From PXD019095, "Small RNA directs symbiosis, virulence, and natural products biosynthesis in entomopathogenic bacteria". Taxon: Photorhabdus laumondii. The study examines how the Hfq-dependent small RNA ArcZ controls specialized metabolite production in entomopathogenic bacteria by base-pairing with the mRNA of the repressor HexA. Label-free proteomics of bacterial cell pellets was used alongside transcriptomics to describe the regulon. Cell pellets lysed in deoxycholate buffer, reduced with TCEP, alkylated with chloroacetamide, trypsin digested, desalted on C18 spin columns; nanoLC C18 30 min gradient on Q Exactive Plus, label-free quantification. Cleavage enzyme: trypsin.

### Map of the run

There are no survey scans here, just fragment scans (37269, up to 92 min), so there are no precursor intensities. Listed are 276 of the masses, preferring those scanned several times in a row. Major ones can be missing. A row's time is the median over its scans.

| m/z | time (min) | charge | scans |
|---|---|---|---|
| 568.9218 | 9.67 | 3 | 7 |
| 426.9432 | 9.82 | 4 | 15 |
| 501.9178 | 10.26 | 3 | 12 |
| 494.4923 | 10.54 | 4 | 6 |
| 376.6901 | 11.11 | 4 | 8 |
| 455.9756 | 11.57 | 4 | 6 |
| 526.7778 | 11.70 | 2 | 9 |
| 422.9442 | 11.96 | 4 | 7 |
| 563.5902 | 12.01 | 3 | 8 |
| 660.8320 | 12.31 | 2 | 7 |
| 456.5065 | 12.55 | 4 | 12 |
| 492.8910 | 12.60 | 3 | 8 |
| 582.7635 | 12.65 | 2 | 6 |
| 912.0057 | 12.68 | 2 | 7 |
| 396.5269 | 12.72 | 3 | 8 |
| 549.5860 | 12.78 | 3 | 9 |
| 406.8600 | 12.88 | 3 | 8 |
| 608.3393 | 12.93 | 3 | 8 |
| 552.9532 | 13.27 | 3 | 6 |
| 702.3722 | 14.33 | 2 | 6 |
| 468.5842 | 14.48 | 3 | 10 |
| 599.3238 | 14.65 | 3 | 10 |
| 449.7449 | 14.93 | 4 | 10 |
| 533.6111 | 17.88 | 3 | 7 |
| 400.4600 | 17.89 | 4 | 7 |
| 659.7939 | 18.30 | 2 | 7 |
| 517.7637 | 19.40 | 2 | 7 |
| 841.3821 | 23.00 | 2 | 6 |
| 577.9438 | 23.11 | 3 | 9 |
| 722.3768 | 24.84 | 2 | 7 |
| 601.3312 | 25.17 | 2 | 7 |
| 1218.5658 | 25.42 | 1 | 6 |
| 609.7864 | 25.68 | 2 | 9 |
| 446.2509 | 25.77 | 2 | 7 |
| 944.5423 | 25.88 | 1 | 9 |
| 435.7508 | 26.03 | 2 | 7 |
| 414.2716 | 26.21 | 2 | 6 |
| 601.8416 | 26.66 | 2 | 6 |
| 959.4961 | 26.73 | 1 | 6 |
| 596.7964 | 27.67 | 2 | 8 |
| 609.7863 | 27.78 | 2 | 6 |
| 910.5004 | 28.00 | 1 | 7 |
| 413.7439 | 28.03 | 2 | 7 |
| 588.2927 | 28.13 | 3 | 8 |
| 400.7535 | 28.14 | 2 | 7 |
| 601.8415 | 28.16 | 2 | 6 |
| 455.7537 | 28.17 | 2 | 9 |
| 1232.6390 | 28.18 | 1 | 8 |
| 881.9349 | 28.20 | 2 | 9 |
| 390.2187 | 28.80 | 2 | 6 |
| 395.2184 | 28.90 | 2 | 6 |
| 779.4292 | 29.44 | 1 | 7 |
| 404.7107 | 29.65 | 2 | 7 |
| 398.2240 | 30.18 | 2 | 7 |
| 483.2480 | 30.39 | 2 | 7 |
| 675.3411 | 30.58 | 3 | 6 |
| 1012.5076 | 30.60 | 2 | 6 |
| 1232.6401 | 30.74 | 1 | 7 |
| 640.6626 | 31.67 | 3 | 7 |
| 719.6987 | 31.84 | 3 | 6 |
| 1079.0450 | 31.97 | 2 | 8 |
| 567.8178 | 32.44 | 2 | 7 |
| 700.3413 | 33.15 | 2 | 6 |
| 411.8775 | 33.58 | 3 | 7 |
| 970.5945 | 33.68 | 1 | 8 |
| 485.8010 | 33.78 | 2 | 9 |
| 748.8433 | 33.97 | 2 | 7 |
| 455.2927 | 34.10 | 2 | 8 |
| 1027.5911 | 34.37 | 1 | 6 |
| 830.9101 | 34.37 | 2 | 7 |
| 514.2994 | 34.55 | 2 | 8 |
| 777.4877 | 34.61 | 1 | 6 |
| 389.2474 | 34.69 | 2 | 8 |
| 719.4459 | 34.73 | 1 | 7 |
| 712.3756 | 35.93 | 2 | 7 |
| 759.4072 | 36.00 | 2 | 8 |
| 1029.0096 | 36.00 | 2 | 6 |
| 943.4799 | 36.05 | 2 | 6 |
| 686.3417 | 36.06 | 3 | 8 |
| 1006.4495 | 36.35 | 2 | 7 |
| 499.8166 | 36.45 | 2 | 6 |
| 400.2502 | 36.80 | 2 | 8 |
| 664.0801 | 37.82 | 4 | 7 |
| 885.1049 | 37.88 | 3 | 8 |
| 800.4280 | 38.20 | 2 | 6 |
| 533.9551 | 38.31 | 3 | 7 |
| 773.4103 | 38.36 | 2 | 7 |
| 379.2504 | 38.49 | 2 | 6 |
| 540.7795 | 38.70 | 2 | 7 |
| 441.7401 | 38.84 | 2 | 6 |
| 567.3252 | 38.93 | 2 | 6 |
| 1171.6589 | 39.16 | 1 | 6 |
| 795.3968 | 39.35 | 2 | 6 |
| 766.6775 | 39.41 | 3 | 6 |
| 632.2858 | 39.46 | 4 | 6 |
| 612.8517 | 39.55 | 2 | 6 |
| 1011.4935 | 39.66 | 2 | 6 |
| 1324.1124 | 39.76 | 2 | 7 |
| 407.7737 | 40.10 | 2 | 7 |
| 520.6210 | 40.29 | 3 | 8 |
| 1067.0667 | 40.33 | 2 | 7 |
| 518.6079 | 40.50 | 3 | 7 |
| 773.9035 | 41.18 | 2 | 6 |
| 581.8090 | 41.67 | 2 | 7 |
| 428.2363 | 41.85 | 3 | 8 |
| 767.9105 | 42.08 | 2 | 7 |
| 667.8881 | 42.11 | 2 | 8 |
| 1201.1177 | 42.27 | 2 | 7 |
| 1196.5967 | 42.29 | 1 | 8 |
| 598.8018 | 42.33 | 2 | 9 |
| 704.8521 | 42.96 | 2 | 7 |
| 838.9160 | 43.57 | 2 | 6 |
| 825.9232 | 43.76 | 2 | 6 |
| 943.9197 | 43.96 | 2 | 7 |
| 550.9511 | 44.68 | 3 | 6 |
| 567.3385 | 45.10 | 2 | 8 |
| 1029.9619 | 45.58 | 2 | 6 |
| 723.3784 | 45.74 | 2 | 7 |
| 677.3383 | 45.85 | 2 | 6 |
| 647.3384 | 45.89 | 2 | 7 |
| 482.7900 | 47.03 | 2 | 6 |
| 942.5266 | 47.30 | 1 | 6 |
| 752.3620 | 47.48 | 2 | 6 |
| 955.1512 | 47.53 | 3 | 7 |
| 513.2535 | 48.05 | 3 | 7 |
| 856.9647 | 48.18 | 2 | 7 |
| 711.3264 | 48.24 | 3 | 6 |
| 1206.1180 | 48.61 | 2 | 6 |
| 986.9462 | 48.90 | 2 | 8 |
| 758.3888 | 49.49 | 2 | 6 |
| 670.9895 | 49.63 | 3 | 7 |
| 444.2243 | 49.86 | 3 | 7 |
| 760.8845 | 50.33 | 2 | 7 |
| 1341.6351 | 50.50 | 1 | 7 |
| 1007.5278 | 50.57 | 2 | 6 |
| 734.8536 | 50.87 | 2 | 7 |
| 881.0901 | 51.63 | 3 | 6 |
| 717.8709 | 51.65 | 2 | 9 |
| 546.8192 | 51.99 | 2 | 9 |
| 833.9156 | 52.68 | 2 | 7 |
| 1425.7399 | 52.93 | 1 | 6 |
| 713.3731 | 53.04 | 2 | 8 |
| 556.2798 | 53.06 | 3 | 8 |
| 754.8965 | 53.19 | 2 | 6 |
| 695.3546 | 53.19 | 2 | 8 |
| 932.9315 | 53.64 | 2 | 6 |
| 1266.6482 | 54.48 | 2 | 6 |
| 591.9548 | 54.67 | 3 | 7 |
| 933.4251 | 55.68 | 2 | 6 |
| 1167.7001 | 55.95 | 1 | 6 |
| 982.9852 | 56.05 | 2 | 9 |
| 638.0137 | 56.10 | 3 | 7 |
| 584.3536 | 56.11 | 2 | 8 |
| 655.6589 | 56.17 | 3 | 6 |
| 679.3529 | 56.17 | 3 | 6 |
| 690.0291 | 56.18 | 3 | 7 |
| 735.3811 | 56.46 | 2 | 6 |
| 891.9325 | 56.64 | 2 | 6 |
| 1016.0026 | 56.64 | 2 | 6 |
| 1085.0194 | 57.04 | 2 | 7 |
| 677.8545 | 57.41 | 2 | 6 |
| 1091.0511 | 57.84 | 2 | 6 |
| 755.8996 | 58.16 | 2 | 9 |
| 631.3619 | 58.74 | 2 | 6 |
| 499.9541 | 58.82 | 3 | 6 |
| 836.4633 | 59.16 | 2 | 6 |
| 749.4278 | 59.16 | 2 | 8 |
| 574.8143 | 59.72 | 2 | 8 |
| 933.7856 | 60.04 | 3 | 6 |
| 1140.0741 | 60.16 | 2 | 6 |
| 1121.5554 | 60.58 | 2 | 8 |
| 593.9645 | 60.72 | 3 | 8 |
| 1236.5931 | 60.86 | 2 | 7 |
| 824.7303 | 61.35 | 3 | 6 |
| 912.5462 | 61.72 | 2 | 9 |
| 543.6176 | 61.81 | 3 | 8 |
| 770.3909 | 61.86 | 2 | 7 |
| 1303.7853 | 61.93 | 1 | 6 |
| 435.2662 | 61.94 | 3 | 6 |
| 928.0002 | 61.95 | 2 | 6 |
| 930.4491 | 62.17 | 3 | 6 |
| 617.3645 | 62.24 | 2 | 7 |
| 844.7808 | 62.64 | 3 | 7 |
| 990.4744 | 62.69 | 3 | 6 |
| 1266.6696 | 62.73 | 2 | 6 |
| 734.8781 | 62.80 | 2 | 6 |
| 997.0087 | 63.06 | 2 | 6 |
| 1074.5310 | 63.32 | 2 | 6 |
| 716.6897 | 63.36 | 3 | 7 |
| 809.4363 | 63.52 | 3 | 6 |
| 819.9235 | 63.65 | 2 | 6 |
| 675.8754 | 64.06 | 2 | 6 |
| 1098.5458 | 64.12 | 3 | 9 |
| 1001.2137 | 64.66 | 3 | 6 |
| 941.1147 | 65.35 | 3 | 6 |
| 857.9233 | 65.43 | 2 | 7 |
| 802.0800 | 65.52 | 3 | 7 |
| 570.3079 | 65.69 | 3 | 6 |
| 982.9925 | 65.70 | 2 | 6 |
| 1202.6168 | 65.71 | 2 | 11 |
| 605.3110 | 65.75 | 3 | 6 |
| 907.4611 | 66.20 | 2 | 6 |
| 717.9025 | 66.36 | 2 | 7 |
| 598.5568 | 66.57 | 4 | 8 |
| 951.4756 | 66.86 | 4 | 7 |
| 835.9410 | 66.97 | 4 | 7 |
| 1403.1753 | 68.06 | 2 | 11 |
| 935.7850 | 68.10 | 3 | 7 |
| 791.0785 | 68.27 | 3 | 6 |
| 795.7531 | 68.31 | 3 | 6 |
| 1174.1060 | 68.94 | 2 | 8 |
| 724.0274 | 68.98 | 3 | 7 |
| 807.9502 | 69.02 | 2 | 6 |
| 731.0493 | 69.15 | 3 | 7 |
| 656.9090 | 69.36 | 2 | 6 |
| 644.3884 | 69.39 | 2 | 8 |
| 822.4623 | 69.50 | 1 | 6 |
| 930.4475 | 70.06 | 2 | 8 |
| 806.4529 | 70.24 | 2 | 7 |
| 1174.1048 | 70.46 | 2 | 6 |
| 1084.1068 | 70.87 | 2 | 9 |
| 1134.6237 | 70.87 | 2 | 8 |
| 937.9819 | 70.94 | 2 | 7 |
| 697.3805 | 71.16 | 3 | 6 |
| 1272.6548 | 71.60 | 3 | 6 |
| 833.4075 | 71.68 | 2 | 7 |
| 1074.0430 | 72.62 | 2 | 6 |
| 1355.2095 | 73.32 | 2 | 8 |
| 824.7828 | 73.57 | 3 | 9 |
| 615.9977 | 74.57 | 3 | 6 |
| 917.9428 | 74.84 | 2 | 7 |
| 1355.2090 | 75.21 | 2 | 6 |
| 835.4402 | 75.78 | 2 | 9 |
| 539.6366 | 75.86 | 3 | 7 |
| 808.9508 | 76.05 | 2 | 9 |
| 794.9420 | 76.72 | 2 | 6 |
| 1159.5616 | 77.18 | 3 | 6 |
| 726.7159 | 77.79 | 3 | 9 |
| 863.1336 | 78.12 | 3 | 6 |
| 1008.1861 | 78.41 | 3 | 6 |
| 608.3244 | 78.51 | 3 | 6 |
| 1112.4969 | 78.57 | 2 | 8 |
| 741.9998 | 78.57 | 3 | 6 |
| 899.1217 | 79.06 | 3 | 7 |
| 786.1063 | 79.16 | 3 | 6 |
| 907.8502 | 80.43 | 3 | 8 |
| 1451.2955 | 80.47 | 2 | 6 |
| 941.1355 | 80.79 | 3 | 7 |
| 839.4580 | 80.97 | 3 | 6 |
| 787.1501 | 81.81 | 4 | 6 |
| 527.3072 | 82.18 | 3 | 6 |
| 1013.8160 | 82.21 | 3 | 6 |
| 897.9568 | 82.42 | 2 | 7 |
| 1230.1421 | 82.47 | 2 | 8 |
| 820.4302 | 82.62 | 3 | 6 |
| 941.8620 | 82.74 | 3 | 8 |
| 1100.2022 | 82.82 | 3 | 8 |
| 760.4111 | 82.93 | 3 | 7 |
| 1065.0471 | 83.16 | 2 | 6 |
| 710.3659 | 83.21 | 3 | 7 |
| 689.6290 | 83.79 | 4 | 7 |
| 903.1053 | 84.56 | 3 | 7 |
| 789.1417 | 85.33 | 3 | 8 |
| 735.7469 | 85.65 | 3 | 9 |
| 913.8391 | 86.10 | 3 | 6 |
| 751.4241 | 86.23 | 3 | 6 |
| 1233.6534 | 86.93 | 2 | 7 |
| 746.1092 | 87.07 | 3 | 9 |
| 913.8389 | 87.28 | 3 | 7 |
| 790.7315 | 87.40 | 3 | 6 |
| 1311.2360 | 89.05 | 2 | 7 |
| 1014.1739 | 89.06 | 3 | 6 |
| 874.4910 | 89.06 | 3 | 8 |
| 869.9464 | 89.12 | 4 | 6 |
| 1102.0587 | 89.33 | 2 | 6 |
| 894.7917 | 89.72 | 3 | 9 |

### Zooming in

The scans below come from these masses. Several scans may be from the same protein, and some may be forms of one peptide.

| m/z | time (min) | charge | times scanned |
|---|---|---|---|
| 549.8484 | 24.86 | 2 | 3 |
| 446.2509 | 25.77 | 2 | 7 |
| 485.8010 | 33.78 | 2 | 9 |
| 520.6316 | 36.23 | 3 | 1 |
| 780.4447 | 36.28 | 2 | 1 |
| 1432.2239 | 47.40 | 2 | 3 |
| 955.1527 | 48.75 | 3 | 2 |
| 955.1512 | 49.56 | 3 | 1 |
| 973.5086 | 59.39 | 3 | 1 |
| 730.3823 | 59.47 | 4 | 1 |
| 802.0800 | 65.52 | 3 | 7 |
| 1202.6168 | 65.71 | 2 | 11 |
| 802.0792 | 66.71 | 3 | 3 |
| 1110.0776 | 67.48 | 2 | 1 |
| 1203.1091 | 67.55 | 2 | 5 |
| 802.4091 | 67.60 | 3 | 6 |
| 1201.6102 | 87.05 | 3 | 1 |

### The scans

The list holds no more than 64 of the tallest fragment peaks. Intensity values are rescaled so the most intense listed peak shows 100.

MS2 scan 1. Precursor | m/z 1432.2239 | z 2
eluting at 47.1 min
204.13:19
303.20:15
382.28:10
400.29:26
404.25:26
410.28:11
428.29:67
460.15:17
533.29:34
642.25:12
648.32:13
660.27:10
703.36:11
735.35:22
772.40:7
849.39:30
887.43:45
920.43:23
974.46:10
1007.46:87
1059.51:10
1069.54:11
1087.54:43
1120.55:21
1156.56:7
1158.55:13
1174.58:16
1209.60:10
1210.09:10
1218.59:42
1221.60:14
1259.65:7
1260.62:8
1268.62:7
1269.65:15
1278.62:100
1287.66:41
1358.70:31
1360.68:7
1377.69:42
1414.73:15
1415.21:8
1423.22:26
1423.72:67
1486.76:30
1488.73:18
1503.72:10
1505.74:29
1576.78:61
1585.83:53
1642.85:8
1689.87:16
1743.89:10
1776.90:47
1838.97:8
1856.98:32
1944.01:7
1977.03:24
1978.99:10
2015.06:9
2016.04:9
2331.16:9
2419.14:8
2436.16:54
Identified fragments:
1278.62 → y13
1007.46 → y10
428.29 → b4
1423.72 → precursor-NH3(2+)
1576.78 → y16
2436.16 → y24
1585.83 → b15
1776.90 → y18
887.43 → b8
1087.54 → b10
1218.59 → y24(2+)
1377.69 → y14
1287.66 → b12
533.29 → y5
1856.98 → b18
1358.70 → b13
1486.76 → b14
849.39 → y8
1505.74 → y15
400.29 → a4
1423.22 → precursor-H2O(2+)
404.25 → y4
1977.03 → y20
920.43 → y9
735.35 → y7
1120.55 → y11
204.13 → y2
460.15 → internal PC(+57.02)SD
1174.58 → b11
1689.87 → y17
303.20 → y3
1269.65 → b12-H2O
1221.60 → y12
648.32 → y6
410.28 → b4-H2O
1069.54 → b10-H2O
1743.89 → b17
660.27 → internal PC(+57.02)SDSI
974.46 → b9
2015.06 → b20
2331.16 → b23
2016.04 → b20 iso1
2419.14 → y24-NH3
1838.97 → b18-H2O
1642.85 → b16
1944.01 → b19
772.40 → b7
1156.56 → b11-H2O
1259.65 → a12
Putative peptide: KLSVPC(+57.02)SDSISIAQVGTISANSDETVGK [99%]
Source protein: Chaperonin GroEL (groEL, Q7MAZ7)

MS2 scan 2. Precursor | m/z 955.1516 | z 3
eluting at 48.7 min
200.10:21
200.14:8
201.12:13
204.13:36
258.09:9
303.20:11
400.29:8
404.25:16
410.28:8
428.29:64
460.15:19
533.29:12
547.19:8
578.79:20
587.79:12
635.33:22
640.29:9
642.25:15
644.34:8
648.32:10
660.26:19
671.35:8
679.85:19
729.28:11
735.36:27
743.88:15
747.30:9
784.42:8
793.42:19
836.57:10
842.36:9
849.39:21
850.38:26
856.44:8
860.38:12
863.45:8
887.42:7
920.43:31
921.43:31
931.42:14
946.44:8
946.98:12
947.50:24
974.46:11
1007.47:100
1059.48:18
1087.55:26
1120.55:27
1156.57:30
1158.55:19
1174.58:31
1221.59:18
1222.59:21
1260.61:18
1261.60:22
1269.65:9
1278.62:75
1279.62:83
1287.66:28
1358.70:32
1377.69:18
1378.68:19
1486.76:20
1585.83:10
Same neutral mass as scan 1, at another charge, but 2 min later. Recurring here: scan 1's y7, y8, y9, y10, y11, y12, y13 and y14.
Identified fragments:
1007.47 → y10
1279.62 → y13 iso1
1278.62 → y13
428.29 → b4
204.13 → y2
1358.70 → b13
921.43 → y9 iso1
1174.58 → b11
920.43 → y9
1156.57 → b11-H2O
1287.66 → b12
735.36 → y7
1120.55 → y11
1087.55 → b10
635.33 → b12-H2O(2+)
1261.60 → y13-NH3
200.10 → internal AQ
849.39 → y8
1222.59 → y12 iso1
1486.76 → b14
578.79 → b11-H2O(2+)
1378.68 → y14 iso1
660.26 → internal PC(+57.02)SDSI
793.42 → b15(2+)
679.85 → b13(2+)
460.15 → internal PC(+57.02)SD
1221.59 → y12
1260.61 → y13-H2O
1377.69 → y14
404.25 → y4
743.88 → b14(2+)
201.12 → internal LS
533.29 → y5
587.79 → b11(2+)
974.46 → b9
303.20 → y3
648.32 → y6
1585.83 → b15
1269.65 → b12-H2O
258.09 → internal PC(+57.02)
863.45 → b17-H2O(2+)
400.29 → a4
410.28 → b4-H2O
644.34 → b12(2+)
547.19 → internal PC(+57.02)SDS
784.42 → b15-H2O(2+)
887.42 → b8
Putative peptide: KLSVPC(+57.02)SDSISIAQVGTISANSDETVGK [99%]
Source protein: Chaperonin GroEL (groEL, Q7MAZ7)

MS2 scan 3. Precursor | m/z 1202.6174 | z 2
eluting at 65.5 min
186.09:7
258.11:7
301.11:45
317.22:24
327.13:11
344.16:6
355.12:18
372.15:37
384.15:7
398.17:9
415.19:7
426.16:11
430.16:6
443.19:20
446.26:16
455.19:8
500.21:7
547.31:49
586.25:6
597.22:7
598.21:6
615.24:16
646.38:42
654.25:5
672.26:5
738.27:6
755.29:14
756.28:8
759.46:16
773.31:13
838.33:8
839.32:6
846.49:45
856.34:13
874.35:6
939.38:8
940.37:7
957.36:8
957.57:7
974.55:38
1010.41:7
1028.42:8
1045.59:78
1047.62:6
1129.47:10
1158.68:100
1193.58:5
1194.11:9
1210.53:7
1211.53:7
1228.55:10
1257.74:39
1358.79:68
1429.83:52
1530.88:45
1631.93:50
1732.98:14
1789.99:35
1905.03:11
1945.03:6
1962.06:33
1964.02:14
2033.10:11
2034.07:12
Identified fragments:
1158.68 → y11
1045.59 → y10
1358.79 → y13
1429.83 → y14
1631.93 → y16
547.31 → y5
1530.88 → y15
301.11 → b3
846.49 → y8
646.38 → y6
1257.74 → y12
974.55 → y9
372.15 → b4
1789.99 → y18
1962.06 → y20
317.22 → y3
443.19 → b5
355.12 → b4-NH3
615.24 → b7
759.46 → y7
446.26 → y4
755.29 → b9-H2O
1732.98 → y17
773.31 → b9
856.34 → b10-H2O
1905.03 → y19
426.16 → b5-NH3
1228.55 → b14-H2O
1129.47 → b13-H2O
1194.11 → precursor-NH3(2+)
756.28 → b9-NH3
258.11 → internal DAA
186.09 → b2
415.19 → a5
597.22 → b7-H2O
500.21 → b6
598.21 → b7-NH3
1945.03 → y20-NH3
344.16 → a4
874.35 → b10
654.25 → b8-H2O
672.26 → b8
Putative peptide: ANDAAGDGTTTATVLAQSIVTEGLK [99%]
Source protein: Chaperonin GroEL (groEL, Q7MAZ7)

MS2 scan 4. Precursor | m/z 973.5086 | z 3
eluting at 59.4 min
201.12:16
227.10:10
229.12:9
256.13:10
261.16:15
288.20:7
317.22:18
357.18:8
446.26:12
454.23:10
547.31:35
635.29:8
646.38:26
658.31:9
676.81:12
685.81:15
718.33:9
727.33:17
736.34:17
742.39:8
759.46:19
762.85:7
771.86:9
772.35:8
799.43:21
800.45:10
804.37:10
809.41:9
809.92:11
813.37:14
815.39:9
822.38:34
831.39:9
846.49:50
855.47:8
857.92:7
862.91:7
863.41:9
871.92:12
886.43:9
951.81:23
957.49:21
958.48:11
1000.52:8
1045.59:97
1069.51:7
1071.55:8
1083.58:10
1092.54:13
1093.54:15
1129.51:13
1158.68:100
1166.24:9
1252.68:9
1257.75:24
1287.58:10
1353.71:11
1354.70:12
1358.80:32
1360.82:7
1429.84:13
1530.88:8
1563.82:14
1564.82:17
Compared with scan 3, the neutral mass is about 514.28 Da heavier. The peaks in common include that scan's y7, y8, y10, y11, y12, y13, y14 and y15. Shifted by that mass: that scan's b3 to 815.39 (b8 here), b4 to 886.43 (b9 here), b7 to 1129.51 (b12 here), b9 to 1287.58 (b14 here).
Identified fragments:
1158.68 → y11
1045.59 → y10
846.49 → y8
547.31 → y5
822.38 → b18-H2O(2+)
1358.80 → y13
646.38 → y6
1257.75 → y12
759.46 → y7
317.22 → y3
736.34 → b16-H2O(2+)
201.12 → a2
685.81 → b15-H2O(2+)
1129.51 → b12
1429.84 → y14
871.92 → b19-H2O(2+)
446.26 → y4
1287.58 → b14
229.12 → b2
886.43 → b9
831.39 → b18(2+)
815.39 → b8
771.86 → b17-H2O(2+)
1530.88 → y15
635.29 → b14-H2O(2+)
772.35 → b17-NH3(2+)
Putative peptide: EVASKANDAAGDGTTTATVLAQSIVTEGLK [99%]
Source protein: Chaperonin GroEL (groEL, Q7MAZ7)

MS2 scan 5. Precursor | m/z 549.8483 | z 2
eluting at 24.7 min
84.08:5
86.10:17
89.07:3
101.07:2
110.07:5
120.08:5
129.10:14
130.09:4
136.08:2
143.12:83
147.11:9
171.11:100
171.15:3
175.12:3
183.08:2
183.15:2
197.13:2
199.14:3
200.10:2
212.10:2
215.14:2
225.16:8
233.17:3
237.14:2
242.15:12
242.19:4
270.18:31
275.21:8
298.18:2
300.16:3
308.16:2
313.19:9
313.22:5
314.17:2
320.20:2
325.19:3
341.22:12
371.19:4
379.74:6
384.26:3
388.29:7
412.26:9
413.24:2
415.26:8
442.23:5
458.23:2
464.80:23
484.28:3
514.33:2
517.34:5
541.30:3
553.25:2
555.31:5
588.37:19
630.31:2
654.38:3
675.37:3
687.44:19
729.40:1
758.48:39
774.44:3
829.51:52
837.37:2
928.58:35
Identified fragments:
171.11 → b2
143.12 → a2
829.51 → y8
758.48 → y7
928.58 → y9
270.18 → b3
464.80 → y9(2+)
588.37 → y5
687.44 → y6
86.10 → L/I immonium
129.10 → y1-H2O
242.15 → internal VAA
341.22 → b4
147.11 → y1
313.19 → internal AAVA
412.26 → b5
275.21 → y2
415.26 → y8(2+)
388.29 → y3
379.74 → y7(2+)
313.22 → a4
517.34 → y4
84.08 → K-NH3 immonium
242.19 → a3
130.09 → y1-NH3
371.19 → internal AVAE
300.16 → internal VAE
171.15 → internal VV-CO
384.26 → a5
199.14 → internal VV
413.24 → internal VAEL
514.33 → y10(2+)
314.17 → internal AEL
Putative peptide: AVVAAVAELKK [99%]
Source protein: Chaperonin GroEL (groEL, Q7MAZ7)

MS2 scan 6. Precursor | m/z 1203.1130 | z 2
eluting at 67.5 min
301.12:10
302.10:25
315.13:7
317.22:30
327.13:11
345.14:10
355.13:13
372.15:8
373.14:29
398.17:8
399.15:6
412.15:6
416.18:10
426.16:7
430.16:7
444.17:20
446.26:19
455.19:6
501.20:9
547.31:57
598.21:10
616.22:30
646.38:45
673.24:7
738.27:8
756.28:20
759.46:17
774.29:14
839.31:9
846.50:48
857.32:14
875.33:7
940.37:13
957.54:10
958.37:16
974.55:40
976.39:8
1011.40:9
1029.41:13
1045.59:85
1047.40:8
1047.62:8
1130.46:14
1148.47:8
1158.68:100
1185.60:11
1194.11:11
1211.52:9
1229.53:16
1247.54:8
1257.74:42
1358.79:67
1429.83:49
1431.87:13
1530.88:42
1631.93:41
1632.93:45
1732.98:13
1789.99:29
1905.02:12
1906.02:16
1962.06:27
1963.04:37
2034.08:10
Relative to scan 3, this peptide measures about 0.99 Da heavier. Recurring here: scan 3's y13, y14, y15, y16, y17, y18, y19 and y20. Moved by the same mass: scan 3's b3 to 302.10, b4 to 373.14, b5 to 444.17, b6 to 501.20, b7 to 616.22.
Identified fragments:
1158.68 → y11
1045.59 → y10
1358.79 → y13
547.31 → y5
1429.83 → y14
846.50 → y8
646.38 → y6
1632.93 → y16 iso1
1530.88 → y15
1257.74 → y12
1631.93 → y16
974.55 → y9
1963.04 → y20 iso1
616.22 → b7
317.22 → y3
1789.99 → y18
373.14 → b4
1962.06 → y20
302.10 → b3
756.28 → b9-H2O
444.17 → b5
446.26 → y4
759.46 → y7
1906.02 → y19 iso1
958.37 → b11-H2O
1229.53 → b14-H2O
1130.46 → b13-H2O
857.32 → b10-H2O
774.29 → b9
355.13 → b4-H2O
1029.41 → b12-H2O
1732.98 → y17
1905.02 → y19
1194.11 → precursor-H2O(2+)
416.18 → a5
301.12 → internal AGDG
345.14 → a4
598.21 → b7-H2O
501.20 → b6
1247.54 → b14
976.39 → b11
1148.47 → b13
315.13 → internal DAAG
426.16 → b5-H2O
673.24 → b8
Putative peptide: AN(+0.98)DAAGDGTTTATVLAQSIVTEGLK [95%]
Source protein: Chaperonin GroEL (groEL, Q7MAZ7)

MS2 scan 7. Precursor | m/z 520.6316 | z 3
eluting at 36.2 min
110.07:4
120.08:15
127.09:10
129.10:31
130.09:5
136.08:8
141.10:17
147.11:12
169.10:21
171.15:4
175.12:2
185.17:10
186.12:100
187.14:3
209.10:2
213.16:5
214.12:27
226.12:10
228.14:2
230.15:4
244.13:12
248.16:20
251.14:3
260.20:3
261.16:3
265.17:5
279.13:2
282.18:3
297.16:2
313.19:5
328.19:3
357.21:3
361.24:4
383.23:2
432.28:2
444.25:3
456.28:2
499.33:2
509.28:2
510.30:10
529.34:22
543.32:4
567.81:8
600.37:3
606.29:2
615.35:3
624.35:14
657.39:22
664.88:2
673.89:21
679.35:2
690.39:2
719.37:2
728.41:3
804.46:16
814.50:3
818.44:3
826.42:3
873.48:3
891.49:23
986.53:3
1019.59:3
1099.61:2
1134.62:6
Identified fragments:
186.12 → a2
129.10 → y1-H2O
214.12 → b2
891.49 → y9
529.34 → y5
657.39 → y7
673.89 → y13(2+)
169.10 → internal AP
248.16 → y2
141.10 → internal AP-CO
804.46 → y8
120.08 → F immonium
624.35 → y12(2+)
244.13 → internal DK
147.11 → y1
185.17 → internal VL-CO
510.30 → y10(2+)
226.12 → internal GAP
567.81 → y11(2+)
1134.62 → y11
213.16 → internal VL
265.17 → y5(2+)
313.19 → b3
130.09 → y1-NH3
230.15 → y2-H2O
361.24 → y3
1019.59 → y10
282.18 → internal PAI
328.19 → internal VLD
600.37 → y6
444.25 → internal LDKS
615.35 → y12-H2O(2+)
873.48 → y9-H2O
357.21 → internal LDK
432.28 → y4
297.16 → internal GAPA
383.23 → internal PAIT
456.28 → internal VLDK
664.88 → y13-H2O(2+)
Putative peptide: NVVLDKSFGAPAITK [99%]
Source protein: Chaperonin GroEL (groEL, Q7MAZ7)

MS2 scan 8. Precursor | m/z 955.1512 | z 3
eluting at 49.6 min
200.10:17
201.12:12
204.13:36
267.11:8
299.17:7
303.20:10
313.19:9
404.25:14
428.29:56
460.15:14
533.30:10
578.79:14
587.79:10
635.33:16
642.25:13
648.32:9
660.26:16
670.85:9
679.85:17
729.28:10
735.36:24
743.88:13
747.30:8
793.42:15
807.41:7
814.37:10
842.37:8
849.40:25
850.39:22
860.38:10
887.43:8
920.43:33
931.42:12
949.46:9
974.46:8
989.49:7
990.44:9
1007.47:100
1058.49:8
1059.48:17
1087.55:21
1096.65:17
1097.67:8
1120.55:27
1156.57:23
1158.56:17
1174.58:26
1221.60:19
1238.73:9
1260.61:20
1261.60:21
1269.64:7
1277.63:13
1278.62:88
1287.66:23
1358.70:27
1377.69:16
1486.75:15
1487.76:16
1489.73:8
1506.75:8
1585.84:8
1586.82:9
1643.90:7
The same precursor as scan 2. The peaks in common include that scan's y7, y8, y9, y10, y11, y12, y13 and y14.
Identified fragments:
1007.47 → y10
1278.62 → y13
428.29 → b4
204.13 → y2
920.43 → y9
1358.70 → b13
1120.55 → y11
1174.58 → b11
849.40 → y8
735.36 → y7
1156.57 → b11-H2O
1287.66 → b12
850.39 → y8 iso1
1087.55 → b10
1261.60 → y13-NH3
1260.61 → y13-H2O
1221.60 → y12
679.85 → b13(2+)
200.10 → internal AQ
1377.69 → y14
635.33 → b12-H2O(2+)
1487.76 → b14 iso1
660.26 → internal PC(+57.02)SDSI
793.42 → b15(2+)
1486.75 → b14
578.79 → b11-H2O(2+)
460.15 → internal PC(+57.02)SD
404.25 → y4
743.88 → b14(2+)
201.12 → internal LS
587.79 → b11(2+)
303.20 → y3
533.30 → y5
1586.82 → b15 iso1
990.44 → y10-NH3
313.19 → internal IAQ
670.85 → b13-H2O(2+)
648.32 → y6
1585.84 → b15
974.46 → b9
887.43 → b8
1269.64 → b12-H2O
299.17 → internal AQV
Putative peptide: KLSVPC(+57.02)SDSISIAQVGTISANSDETVGK [99%]
Source protein: Chaperonin GroEL (groEL, Q7MAZ7)

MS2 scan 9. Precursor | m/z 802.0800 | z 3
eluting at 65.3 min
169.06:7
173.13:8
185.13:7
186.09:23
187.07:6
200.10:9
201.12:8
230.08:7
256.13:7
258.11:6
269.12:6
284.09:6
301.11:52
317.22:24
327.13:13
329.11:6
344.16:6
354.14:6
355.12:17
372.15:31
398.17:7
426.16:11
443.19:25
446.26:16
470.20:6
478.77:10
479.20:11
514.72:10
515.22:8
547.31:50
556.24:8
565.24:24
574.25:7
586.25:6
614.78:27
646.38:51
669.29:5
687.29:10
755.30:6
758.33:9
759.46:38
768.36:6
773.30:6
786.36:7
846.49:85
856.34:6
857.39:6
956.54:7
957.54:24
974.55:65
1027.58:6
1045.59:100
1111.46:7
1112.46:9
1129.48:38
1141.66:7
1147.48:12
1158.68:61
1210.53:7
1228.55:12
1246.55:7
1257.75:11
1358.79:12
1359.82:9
Same neutral mass as scan 3, at another charge and at about the same time. Recurring here: scan 3's y6, y7, y8, y9, y10, y11, y12 and y13.
Identified fragments:
1045.59 → y10
846.49 → y8
974.55 → y9
1158.68 → y11
301.11 → b3
646.38 → y6
547.31 → y5
1129.48 → b13-H2O
759.46 → y7
372.15 → b4
443.19 → b5
317.22 → y3
186.09 → b2
355.12 → b4-NH3
446.26 → y4
1228.55 → b14-H2O
1358.79 → y13
1147.48 → b13
1257.75 → y12
426.16 → b5-NH3
478.77 → y9-H2O(2+)
200.10 → internal AQ
173.13 → internal TV-CO
201.12 → internal TV
169.06 → b2-NH3
1246.55 → b14
185.13 → internal LA
230.08 → internal ND
956.54 → y9-H2O
187.07 → internal DA
344.16 → a4
354.14 → b4-H2O
856.34 → b10-H2O
284.09 → b3-NH3
773.30 → b9
755.30 → b9-H2O
1027.58 → y10-H2O
258.11 → internal DAA
Putative peptide: ANDAAGDGTTTATVLAQSIVTEGLK [99%]
Source protein: Chaperonin GroEL (groEL, Q7MAZ7)

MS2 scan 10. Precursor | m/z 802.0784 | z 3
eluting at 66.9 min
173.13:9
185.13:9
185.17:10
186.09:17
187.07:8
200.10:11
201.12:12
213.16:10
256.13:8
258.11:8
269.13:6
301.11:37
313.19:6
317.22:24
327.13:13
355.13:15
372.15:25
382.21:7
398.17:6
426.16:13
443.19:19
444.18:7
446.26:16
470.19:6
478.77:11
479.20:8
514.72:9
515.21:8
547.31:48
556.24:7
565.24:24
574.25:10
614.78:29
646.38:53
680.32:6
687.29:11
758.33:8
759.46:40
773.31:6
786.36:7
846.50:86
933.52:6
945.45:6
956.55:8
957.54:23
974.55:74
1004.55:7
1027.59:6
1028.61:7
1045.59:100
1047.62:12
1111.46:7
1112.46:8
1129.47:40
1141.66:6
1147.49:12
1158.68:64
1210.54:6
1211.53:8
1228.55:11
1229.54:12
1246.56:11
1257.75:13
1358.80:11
The same precursor as scan 9, but 2 min later. Recurring here: scan 9's y6, y7, y8, y9, y10, y11, y12 and y13.
Identified fragments:
1045.59 → y10
846.50 → y8
974.55 → y9
1158.68 → y11
646.38 → y6
547.31 → y5
1129.47 → b13-H2O
759.46 → y7
301.11 → b3
372.15 → b4
317.22 → y3
443.19 → b5
186.09 → b2
446.26 → y4
355.13 → b4-NH3
1257.75 → y12
426.16 → b5-NH3
1229.54 → b14-NH3
201.12 → internal TV
1147.49 → b13
1228.55 → b14-H2O
1358.80 → y13
1246.56 → b14
478.77 → y9-H2O(2+)
200.10 → internal AQ
185.17 → internal VL-CO
213.16 → internal VL
173.13 → internal TV-CO
185.13 → internal LA
956.55 → y9-H2O
258.11 → internal DAA
187.07 → internal DA
444.18 → b5 iso1
773.31 → b9
1027.59 → y10-H2O
313.19 → internal LAQ
Putative peptide: ANDAAGDGTTTATVLAQSIVTEGLK [99%]
Source protein: Chaperonin GroEL (groEL, Q7MAZ7)

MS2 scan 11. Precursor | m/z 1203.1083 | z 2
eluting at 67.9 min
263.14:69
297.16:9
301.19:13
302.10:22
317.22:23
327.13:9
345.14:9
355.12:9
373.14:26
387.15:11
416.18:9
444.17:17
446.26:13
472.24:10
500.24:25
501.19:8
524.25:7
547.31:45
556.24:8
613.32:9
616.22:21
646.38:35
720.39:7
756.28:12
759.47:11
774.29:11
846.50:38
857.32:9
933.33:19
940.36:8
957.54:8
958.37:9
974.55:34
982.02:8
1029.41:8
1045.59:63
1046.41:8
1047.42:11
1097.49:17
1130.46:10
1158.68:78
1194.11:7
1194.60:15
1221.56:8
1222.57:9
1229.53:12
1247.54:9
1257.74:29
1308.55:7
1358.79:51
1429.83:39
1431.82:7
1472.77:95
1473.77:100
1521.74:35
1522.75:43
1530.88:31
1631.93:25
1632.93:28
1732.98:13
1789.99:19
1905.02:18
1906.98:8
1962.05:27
The same precursor as scan 6 and at about the same time. Recurring here: that scan's y13, y14, y15, y16, y17, y18, y19 and y20.
Identified fragments:
1158.68 → y11
1045.59 → y10
1358.79 → y13
547.31 → y5
1429.83 → y14
846.50 → y8
646.38 → y6
974.55 → y9
1530.88 → y15
1257.74 → y12
1632.93 → y16 iso1
1962.05 → y20
373.14 → b4
1631.93 → y16
317.22 → y3
302.10 → b3
616.22 → b7
1789.99 → y18
1905.02 → y19
444.17 → b5
1194.60 → precursor-NH3(2+)
1732.98 → y17
446.26 → y4
1229.53 → b14-H2O
756.28 → b9-H2O
759.47 → y7
774.29 → b9
1047.42 → b12
1130.46 → b13-H2O
416.18 → a5
355.12 → b4-H2O
345.14 → a4
958.37 → b11-H2O
1247.54 → b14
1029.41 → b12-H2O
501.19 → b6
1194.11 → precursor-H2O(2+)
Putative peptide: AN(+0.98)DAAGDGTTTATVLAQSIVTEGLK [95%]
Source protein: Chaperonin GroEL (groEL, Q7MAZ7)

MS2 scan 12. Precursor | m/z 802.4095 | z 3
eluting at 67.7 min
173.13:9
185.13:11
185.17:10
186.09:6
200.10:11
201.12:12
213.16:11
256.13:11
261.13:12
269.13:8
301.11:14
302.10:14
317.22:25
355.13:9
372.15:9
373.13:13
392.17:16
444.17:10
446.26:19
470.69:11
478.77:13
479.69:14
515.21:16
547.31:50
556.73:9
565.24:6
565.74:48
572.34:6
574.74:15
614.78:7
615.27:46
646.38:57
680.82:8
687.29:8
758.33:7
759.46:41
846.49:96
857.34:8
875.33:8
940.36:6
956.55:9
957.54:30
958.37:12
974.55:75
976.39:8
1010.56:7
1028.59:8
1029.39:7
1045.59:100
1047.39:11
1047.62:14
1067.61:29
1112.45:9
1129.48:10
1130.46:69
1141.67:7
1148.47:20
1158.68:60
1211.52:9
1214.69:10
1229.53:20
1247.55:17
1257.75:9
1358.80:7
The same neutral mass as scan 11, at another charge and at about the same time. The peaks in common include that scan's y6, y7, y8, y9, y10, y11, y12 and y13.
Identified fragments:
1045.59 → y10
846.49 → y8
974.55 → y9
1130.46 → b13-H2O
1158.68 → y11
646.38 → y6
547.31 → y5
759.46 → y7
957.54 → y9-NH3
317.22 → y3
1148.47 → b13
1229.53 → b14-H2O
446.26 → y4
1247.55 → b14
301.11 → internal AGDG
302.10 → b3
373.13 → b4
478.77 → y9-H2O(2+)
201.12 → internal TV
958.37 → b11-H2O
185.13 → internal LA
200.10 → internal AQ
213.16 → internal VL
444.17 → b5
185.17 → internal VL-CO
173.13 → internal TV-CO
956.55 → y9-H2O
1257.75 → y12
355.13 → b4-H2O
976.39 → b11
1358.80 → y13
Putative peptide: AN(+0.98)DAAGDGTTTATVLAQSIVTEGLK [85%]; alternatively other [15%]
Source protein: Chaperonin GroEL (groEL, Q7MAZ7)

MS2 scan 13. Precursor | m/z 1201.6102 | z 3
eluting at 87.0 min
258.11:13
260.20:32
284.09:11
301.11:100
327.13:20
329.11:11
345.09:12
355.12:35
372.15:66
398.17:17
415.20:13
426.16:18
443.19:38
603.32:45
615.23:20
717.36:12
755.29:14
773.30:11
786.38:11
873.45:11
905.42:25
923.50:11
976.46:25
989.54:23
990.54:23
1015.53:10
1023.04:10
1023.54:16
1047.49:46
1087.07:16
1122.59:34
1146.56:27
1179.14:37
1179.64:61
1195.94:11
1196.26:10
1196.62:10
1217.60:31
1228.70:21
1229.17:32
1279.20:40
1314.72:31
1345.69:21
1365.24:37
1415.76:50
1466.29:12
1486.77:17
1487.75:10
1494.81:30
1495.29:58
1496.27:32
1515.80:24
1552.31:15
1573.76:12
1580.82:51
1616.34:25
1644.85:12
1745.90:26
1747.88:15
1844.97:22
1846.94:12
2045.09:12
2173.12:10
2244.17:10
Relative to scan 3, this peptide measures about 1198.59 Da heavier. The peaks in common include scan 3's b3, b4, b5, b7 and b9. Shifted by that mass: that scan's y3 to 1515.80 (y15 here), y4 to 1644.85 (y16 here), y5 to 1745.90 (y17 here), y6 to 1844.97 (y18 here), y8 to 2045.09 (y20 here).
Identified fragments:
301.11 → b3
372.15 → b4
1179.64 → y23(2+) iso1
1495.29 → y30(2+) iso1
1580.82 → y32(2+)
1415.76 → y28(2+)
1047.49 → y10
603.32 → y5
1279.20 → y25(2+)
443.19 → b5
1365.24 → y27(2+)
1179.14 → y23(2+)
355.12 → b4-NH3
1122.59 → y22(2+)
260.20 → y2
1314.72 → y26(2+)
1217.60 → y12
1494.81 → y30(2+)
1146.56 → y11
1745.90 → y17
976.46 → y9
1616.34 → y33(2+)
905.42 → y8
1515.80 → y15
1844.97 → y18
1345.69 → y13
615.23 → b7
426.16 → b5-NH3
1023.54 → y20(2+) iso1
1087.07 → y21(2+)
1552.31 → y31(2+)
755.29 → b9-H2O
415.20 → a5
258.11 → internal DAA
2045.09 → y20
1644.85 → y16
717.36 → y6
1466.29 → y29(2+)
284.09 → b3-NH3
773.30 → b9
1195.94 → precursor-NH3(3+)
873.45 → y17(2+)
1196.26 → precursor-NH3(3+) iso1
1023.04 → y20(2+)
2244.17 → y22
2173.12 → y21
Putative peptide: ANDAAGDGTTTATVLAQSIVTEGLKAVAAGMNPMDLK [98%]
Source protein: Chaperonin GroEL (groEL, Q7MAZ7)

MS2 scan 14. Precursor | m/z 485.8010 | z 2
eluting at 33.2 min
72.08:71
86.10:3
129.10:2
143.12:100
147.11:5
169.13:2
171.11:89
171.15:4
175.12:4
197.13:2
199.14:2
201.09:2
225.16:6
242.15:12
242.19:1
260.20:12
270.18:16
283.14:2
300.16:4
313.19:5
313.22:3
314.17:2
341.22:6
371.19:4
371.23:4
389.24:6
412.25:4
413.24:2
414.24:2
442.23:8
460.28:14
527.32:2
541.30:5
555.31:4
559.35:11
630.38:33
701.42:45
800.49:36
Against scan 5, the neutral mass is about 128.09 Da lighter. The peaks in common include that scan's b2, b3, b4, b5 and y1. Shifted by that mass: that scan's y3 to 260.20 (y2 here), y4 to 389.24 (y3 here), y5 to 460.28 (y4 here), y6 to 559.35 (y5 here), y7 to 630.38 (y6 here).
Identified fragments:
143.12 → a2
171.11 → b2
72.08 → V immonium
701.42 → y7
800.49 → y8
630.38 → y6
270.18 → b3
460.28 → y4
260.20 → y2
242.15 → internal VAA
559.35 → y5
341.22 → b4
389.24 → y3
313.19 → internal AAVA
147.11 → y1
371.19 → internal AVAE
412.25 → b5
371.23 → y3-H2O
171.15 → internal VV-CO
300.16 → internal VAE
313.22 → a4
86.10 → L/I immonium
129.10 → y1-H2O
201.09 → internal AE
314.17 → internal AEL
199.14 → internal VV
413.24 → internal VAEL
242.19 → a3
Putative peptide: AVVAAVAELK [99%]
Source protein: Chaperonin GroEL (groEL, Q7MAZ7)

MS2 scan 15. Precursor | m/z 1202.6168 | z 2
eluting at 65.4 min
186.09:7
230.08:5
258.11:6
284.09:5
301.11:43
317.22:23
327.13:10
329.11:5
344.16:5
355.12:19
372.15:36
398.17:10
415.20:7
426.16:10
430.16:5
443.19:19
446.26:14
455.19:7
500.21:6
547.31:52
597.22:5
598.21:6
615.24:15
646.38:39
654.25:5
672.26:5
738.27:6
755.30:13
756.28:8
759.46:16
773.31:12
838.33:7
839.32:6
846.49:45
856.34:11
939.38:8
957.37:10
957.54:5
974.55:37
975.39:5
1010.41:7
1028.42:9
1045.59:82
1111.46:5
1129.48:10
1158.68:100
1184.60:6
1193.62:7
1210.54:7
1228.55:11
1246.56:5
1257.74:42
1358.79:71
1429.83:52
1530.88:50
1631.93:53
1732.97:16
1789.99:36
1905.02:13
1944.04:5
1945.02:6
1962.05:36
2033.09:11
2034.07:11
Same neutral mass as scan 9, in a different charge state and at about the same time. Recurring here: scan 9's y6, y7, y8, y9, y10, y11, y12 and y13.
Identified fragments:
1158.68 → y11
1045.59 → y10
1358.79 → y13
1631.93 → y16
1429.83 → y14
547.31 → y5
1530.88 → y15
846.49 → y8
301.11 → b3
1257.74 → y12
646.38 → y6
974.55 → y9
372.15 → b4
1962.05 → y20
1789.99 → y18
317.22 → y3
443.19 → b5
355.12 → b4-NH3
759.46 → y7
1732.97 → y17
615.24 → b7
446.26 → y4
1905.02 → y19
755.30 → b9-H2O
773.31 → b9
2034.07 → y21 iso1
2033.09 → y21
856.34 → b10-H2O
1228.55 → b14-H2O
426.16 → b5-NH3
1129.48 → b13-H2O
756.28 → b9-NH3
1193.62 → precursor-H2O(2+)
186.09 → b2
415.20 → a5
258.11 → internal DAA
598.21 → b7-NH3
1945.02 → y20-NH3
500.21 → b6
1246.56 → b14
597.22 → b7-H2O
1944.04 → y20-H2O
654.25 → b8-H2O
672.26 → b8
284.09 → b3-NH3
344.16 → a4
230.08 → internal ND
Putative peptide: ANDAAGDGTTTATVLAQSIVTEGLK [99%]
Source protein: Chaperonin GroEL (groEL, Q7MAZ7)

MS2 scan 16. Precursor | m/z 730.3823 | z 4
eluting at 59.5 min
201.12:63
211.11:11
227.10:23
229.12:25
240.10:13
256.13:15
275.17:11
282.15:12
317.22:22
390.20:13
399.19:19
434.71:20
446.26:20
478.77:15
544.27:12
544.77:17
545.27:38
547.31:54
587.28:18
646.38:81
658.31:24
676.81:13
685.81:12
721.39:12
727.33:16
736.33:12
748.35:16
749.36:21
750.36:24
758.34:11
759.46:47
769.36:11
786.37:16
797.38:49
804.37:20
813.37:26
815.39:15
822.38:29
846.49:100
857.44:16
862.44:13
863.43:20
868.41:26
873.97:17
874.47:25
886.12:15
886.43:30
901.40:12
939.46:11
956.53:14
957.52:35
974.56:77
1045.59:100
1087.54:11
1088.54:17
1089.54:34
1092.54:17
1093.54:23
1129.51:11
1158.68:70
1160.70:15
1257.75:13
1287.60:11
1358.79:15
The same neutral mass as scan 4, at another charge and at about the same time. Shared peaks include scan 4's y5, y6, y7, y8, y10, y11, y12 and y13.
Identified fragments:
846.49 → y8
1045.59 → y10
646.38 → y6
974.56 → y9
1158.68 → y11
201.12 → a2
547.31 → y5
797.38 → b8-H2O
759.46 → y7
957.52 → y9-NH3
886.43 → b9
822.38 → b18-H2O(2+)
868.41 → b9-H2O
229.12 → b2
317.22 → y3
446.26 → y4
434.71 → b9-H2O(2+)
399.19 → b8-H2O(2+)
1358.79 → y13
815.39 → b8
478.77 → y9-H2O(2+)
1257.75 → y12
685.81 → b15-H2O(2+)
282.15 → b3-H2O
211.11 → b2-H2O
939.46 → b10-H2O
1129.51 → b12
Putative peptide: EVASKANDAAGDGTTTATVLAQSIVTEGLK [99%]
Source protein: Chaperonin GroEL (groEL, Q7MAZ7)

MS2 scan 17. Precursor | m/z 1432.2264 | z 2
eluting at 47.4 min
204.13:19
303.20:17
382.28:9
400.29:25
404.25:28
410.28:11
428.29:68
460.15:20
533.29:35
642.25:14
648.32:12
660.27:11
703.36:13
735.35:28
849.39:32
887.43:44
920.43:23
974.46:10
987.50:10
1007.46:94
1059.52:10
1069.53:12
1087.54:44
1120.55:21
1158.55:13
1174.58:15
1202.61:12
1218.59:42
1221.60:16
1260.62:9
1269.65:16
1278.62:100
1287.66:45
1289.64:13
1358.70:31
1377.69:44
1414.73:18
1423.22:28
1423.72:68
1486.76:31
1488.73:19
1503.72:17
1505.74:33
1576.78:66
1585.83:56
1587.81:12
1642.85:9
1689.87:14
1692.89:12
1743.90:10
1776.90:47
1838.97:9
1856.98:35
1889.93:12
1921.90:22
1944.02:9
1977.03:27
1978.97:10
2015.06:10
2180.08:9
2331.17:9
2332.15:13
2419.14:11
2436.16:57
The same precursor as scan 1 and at about the same time. The peaks in common include scan 1's y14, y15, y16, y17, y18, y20, y24 and y24(2+).
Identified fragments:
1278.62 → y13
1007.46 → y10
1423.72 → precursor-NH3(2+)
428.29 → b4
1576.78 → y16
2436.16 → y24
1585.83 → b15
1776.90 → y18
1287.66 → b12
1377.69 → y14
887.43 → b8
1087.54 → b10
1218.59 → y24(2+)
533.29 → y5
1856.98 → b18
1505.74 → y15
849.39 → y8
1486.76 → b14
1358.70 → b13
1423.22 → precursor-H2O(2+)
404.25 → y4
735.35 → y7
1977.03 → y20
400.29 → a4
920.43 → y9
1120.55 → y11
460.15 → internal PC(+57.02)SD
204.13 → y2
303.20 → y3
1221.60 → y12
1269.65 → b12-H2O
1174.58 → b11
1689.87 → y17
648.32 → y6
1069.53 → b10-H2O
410.28 → b4-H2O
660.27 → internal PC(+57.02)SDSI
2419.14 → y24-NH3
1743.90 → b17
2015.06 → b20
974.46 → b9
1838.97 → b18-H2O
1642.85 → b16
1944.02 → b19
Putative peptide: KLSVPC(+57.02)SDSISIAQVGTISANSDETVGK [99%]
Source protein: Chaperonin GroEL (groEL, Q7MAZ7)

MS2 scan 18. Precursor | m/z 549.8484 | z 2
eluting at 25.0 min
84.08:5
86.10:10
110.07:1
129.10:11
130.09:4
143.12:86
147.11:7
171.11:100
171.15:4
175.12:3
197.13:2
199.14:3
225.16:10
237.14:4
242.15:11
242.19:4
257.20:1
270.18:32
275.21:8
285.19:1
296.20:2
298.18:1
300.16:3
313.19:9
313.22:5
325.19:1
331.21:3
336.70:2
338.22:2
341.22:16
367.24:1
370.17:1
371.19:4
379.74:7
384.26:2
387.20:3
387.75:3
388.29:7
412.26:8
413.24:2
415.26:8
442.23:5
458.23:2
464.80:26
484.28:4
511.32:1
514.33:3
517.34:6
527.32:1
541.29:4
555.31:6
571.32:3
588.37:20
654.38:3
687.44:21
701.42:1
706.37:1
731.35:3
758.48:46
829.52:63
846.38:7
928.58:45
Same precursor as scan 5 and at about the same time. The peaks in common include that scan's y6, y7, y7(2+), y8, y8(2+), y9, y9(2+) and y10(2+).
Identified fragments:
171.11 → b2
143.12 → a2
829.52 → y8
758.48 → y7
928.58 → y9
270.18 → b3
464.80 → y9(2+)
687.44 → y6
588.37 → y5
341.22 → b4
129.10 → y1-H2O
242.15 → internal VAA
86.10 → L/I immonium
313.19 → internal AAVA
415.26 → y8(2+)
412.26 → b5
275.21 → y2
147.11 → y1
388.29 → y3
379.74 → y7(2+)
517.34 → y4
313.22 → a4
84.08 → K-NH3 immonium
242.19 → a3
371.19 → internal AVAE
171.15 → internal VV-CO
130.09 → y1-NH3
199.14 → internal VV
300.16 → internal VAE
514.33 → y10(2+)
413.24 → internal VAEL
384.26 → a5
511.32 → b6
257.20 → y2-H2O
Putative peptide: AVVAAVAELKK [99%]
Source protein: Chaperonin GroEL (groEL, Q7MAZ7)

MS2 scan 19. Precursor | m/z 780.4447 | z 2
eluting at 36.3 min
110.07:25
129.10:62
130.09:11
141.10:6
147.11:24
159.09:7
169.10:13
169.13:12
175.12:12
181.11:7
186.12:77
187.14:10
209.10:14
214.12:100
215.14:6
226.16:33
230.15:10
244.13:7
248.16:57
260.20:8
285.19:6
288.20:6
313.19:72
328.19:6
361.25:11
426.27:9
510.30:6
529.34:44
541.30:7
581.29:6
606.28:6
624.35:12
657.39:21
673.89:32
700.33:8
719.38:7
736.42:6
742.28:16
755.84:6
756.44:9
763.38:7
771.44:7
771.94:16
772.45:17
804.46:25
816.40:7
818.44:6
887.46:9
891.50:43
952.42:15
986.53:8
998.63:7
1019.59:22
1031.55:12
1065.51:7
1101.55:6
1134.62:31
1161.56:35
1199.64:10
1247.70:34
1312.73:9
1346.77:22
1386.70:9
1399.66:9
The same neutral mass as scan 7, in a different charge state and at about the same time. Recurring here: scan 7's y7, y8, y9, y10, y10(2+), y11, y12(2+) and y13(2+).
Identified fragments:
214.12 → b2
186.12 → a2
313.19 → b3
129.10 → y1-H2O
248.16 → y2
529.34 → y5
891.50 → y9
1247.70 → y12
673.89 → y13(2+)
1134.62 → y11
804.46 → y8
147.11 → y1
1019.59 → y10
1346.77 → y13
657.39 → y7
772.45 → precursor-NH3(2+) iso1
771.94 → precursor-NH3(2+)
169.10 → internal AP
624.35 → y12(2+)
1031.55 → b10
361.25 → y3
130.09 → y1-NH3
187.14 → internal IT-CO
1199.64 → b12
230.15 → y2-H2O
1312.73 → b13
426.27 → b4
244.13 → internal DK
771.44 → precursor-H2O(2+)
541.30 → b5
510.30 → y10(2+)
328.19 → internal VLD
285.19 → a3
215.14 → internal IT
141.10 → internal AP-CO
Putative peptide: NVVLDKSFGAPAITK [99%]
Source protein: Chaperonin GroEL (groEL, Q7MAZ7)

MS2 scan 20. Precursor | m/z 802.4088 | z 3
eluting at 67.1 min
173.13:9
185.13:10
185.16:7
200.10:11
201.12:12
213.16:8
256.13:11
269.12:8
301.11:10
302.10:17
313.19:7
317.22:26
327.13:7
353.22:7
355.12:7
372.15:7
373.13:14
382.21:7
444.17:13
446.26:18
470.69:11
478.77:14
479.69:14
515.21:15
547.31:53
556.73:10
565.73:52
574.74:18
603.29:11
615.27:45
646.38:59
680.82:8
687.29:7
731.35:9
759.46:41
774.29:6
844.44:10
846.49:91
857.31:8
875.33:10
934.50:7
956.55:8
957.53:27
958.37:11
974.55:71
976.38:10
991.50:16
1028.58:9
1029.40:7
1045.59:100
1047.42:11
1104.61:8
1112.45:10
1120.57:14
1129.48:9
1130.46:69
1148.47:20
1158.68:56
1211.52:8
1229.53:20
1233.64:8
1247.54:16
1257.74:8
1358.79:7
Same precursor as scan 12. Recurring here: that scan's y6, y7, y8, y9, y10, y11, y12 and y13.
Identified fragments:
1045.59 → y10
846.49 → y8
974.55 → y9
1130.46 → b13-H2O
646.38 → y6
1158.68 → y11
547.31 → y5
759.46 → y7
957.53 → y9-NH3
317.22 → y3
1148.47 → b13
1229.53 → b14-H2O
446.26 → y4
302.10 → b3
1247.54 → b14
373.13 → b4
478.77 → y9-H2O(2+)
444.17 → b5
201.12 → internal TV
200.10 → internal AQ
958.37 → b11-H2O
1047.42 → b12
976.38 → b11
185.13 → internal LA
301.11 → internal AGDG
875.33 → b10
173.13 → internal TV-CO
956.55 → y9-H2O
1257.74 → y12
213.16 → internal VL
355.12 → b4-H2O
1358.79 → y13
185.16 → internal VL-CO
313.19 → internal LAQ
774.29 → b9
Putative peptide: AN(+0.98)DAAGDGTTTATVLAQSIVTEGLK [95%]
Source protein: Chaperonin GroEL (groEL, Q7MAZ7)

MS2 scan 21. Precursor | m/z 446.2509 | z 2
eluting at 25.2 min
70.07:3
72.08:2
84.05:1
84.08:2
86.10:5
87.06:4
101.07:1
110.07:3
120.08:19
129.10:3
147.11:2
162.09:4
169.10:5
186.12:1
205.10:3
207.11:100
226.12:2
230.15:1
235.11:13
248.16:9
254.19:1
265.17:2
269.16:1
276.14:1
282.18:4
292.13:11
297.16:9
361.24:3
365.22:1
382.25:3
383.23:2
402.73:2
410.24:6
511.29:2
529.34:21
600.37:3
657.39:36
Relative to scan 7, the neutral mass is about 668.39 Da lighter. The peaks in common include that scan's y1, y2, y3, y5, y5(2+), y6 and y7.
Identified fragments:
207.11 → a2
657.39 → y7
529.34 → y5
120.08 → F immonium
235.11 → b2
292.13 → b3
297.16 → internal GAPA
248.16 → y2
86.10 → L/I immonium
169.10 → internal AP
282.18 → internal PAI
361.24 → y3
600.37 → y6
70.07 → P immonium
205.10 → internal FG
129.10 → y1-H2O
383.23 → internal PAIT
147.11 → y1
265.17 → y5(2+)
84.08 → K-NH3 immonium
226.12 → internal GAP
402.73 → y8(2+)
230.15 → y2-H2O
276.14 → internal FGA
Putative peptide: SFGAPAITK [99%]
Source protein: Chaperonin GroEL (groEL, Q7MAZ7)

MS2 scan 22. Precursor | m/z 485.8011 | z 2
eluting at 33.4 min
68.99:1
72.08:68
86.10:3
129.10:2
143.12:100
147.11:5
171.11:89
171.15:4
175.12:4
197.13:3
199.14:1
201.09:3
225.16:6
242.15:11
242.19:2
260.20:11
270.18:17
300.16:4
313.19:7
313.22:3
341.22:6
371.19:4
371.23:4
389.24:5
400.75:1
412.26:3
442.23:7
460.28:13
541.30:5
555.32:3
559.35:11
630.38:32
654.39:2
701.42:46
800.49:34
Same precursor as scan 14 and at about the same time. Shared peaks include scan 14's y1, y2, y3, y4, y5, y6, y7 and y8.
Identified fragments:
143.12 → a2
171.11 → b2
72.08 → V immonium
701.42 → y7
800.49 → y8
630.38 → y6
270.18 → b3
460.28 → y4
559.35 → y5
260.20 → y2
242.15 → internal VAA
313.19 → internal AAVA
341.22 → b4
389.24 → y3
147.11 → y1
371.19 → internal AVAE
171.15 → internal VV-CO
371.23 → y3-H2O
300.16 → internal VAE
412.26 → b5
313.22 → a4
86.10 → L/I immonium
201.09 → internal AE
129.10 → y1-H2O
242.19 → a3
199.14 → internal VV
400.75 → y8(2+)
Putative peptide: AVVAAVAELK [99%]
Source protein: Chaperonin GroEL (groEL, Q7MAZ7)

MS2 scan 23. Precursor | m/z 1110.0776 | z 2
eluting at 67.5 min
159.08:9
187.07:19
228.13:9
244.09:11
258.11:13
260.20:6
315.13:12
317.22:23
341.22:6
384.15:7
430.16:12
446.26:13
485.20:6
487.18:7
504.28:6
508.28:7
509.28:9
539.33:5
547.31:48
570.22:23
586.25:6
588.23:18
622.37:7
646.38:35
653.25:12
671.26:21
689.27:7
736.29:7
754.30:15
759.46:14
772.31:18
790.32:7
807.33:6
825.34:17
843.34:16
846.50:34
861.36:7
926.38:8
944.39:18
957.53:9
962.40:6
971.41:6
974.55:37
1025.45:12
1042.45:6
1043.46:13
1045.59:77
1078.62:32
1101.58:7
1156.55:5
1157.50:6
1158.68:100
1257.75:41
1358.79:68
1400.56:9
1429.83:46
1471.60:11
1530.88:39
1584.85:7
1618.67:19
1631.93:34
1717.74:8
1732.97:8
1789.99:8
Against scan 10, this peptide measures about 185.07 Da lighter. Recurring here: scan 10's y6, y7, y8, y9, y10, y11, y12 and y13. Moved by the same mass: scan 10's b5 to 258.11 (b3 here), b9 to 588.23 (b7 here), b13 to 962.40 (b11 here).
Identified fragments:
1158.68 → y11
1045.59 → y10
1358.79 → y13
547.31 → y5
1429.83 → y14
1257.75 → y12
1530.88 → y15
974.55 → y9
646.38 → y6
846.50 → y8
1631.93 → y16
317.22 → y3
570.22 → b7-H2O
671.26 → b8-H2O
187.07 → b2
588.23 → b7
944.39 → b11-H2O
772.31 → b9-H2O
843.34 → b10-H2O
759.46 → y7
258.11 → b3
1043.46 → b12-H2O
446.26 → y4
430.16 → b5
315.13 → b4
244.09 → internal AGD
159.08 → a2
957.53 → y9-NH3
1789.99 → y18
1732.97 → y17
487.18 → b6
861.36 → b10
689.27 → b8
790.32 → b9
962.40 → b11
260.20 → y2
1156.55 → b13-H2O
Putative peptide: DAAGDGTTTATVLAQSIVTEGLK [99%]
Source protein: Chaperonin GroEL (groEL, Q7MAZ7)

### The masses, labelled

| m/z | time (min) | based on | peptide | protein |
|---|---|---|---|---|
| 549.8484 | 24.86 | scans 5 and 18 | AVVAAVAELKK | groEL |
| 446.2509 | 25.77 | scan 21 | SFGAPAITK | groEL |
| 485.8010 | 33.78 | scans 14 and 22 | AVVAAVAELK | groEL |
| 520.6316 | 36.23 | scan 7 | NVVLDKSFGAPAITK | groEL |
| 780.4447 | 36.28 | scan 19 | NVVLDKSFGAPAITK | groEL |
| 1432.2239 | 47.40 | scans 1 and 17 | KLSVPC(+57.02)SDSISIAQVGTISANSDETVGK | groEL |
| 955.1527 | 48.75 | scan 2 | KLSVPC(+57.02)SDSISIAQVGTISANSDETVGK | groEL |
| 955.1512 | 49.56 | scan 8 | KLSVPC(+57.02)SDSISIAQVGTISANSDETVGK | groEL |
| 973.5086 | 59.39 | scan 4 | EVASKANDAAGDGTTTATVLAQSIVTEGLK | groEL |
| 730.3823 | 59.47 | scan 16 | EVASKANDAAGDGTTTATVLAQSIVTEGLK | groEL |
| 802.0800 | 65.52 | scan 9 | ANDAAGDGTTTATVLAQSIVTEGLK | groEL |
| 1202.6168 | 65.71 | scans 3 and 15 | ANDAAGDGTTTATVLAQSIVTEGLK | groEL |
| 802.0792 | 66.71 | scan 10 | ANDAAGDGTTTATVLAQSIVTEGLK | groEL |
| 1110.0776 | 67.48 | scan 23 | DAAGDGTTTATVLAQSIVTEGLK | groEL |
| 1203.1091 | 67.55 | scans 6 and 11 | AN(+0.98)DAAGDGTTTATVLAQSIVTEGLK | groEL |
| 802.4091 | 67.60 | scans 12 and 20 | AN(+0.98)DAAGDGTTTATVLAQSIVTEGLK | groEL |
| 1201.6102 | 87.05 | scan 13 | ANDAAGDGTTTATVLAQSIVTEGLKAVAAGMNPMDLK | groEL |

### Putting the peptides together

- Scans 1, 2, 3, 4, 5, 6, 7, 8, 9, 10, 11, 12, 13, 14, 15, 16, 17, 18, 19, 20, 21, 22 and 23: 9 peptides of Chaperonin GroEL (groEL, Q7MAZ7). These scans cover residues 37-51, 76-117 and 123-160 of its 548 residues.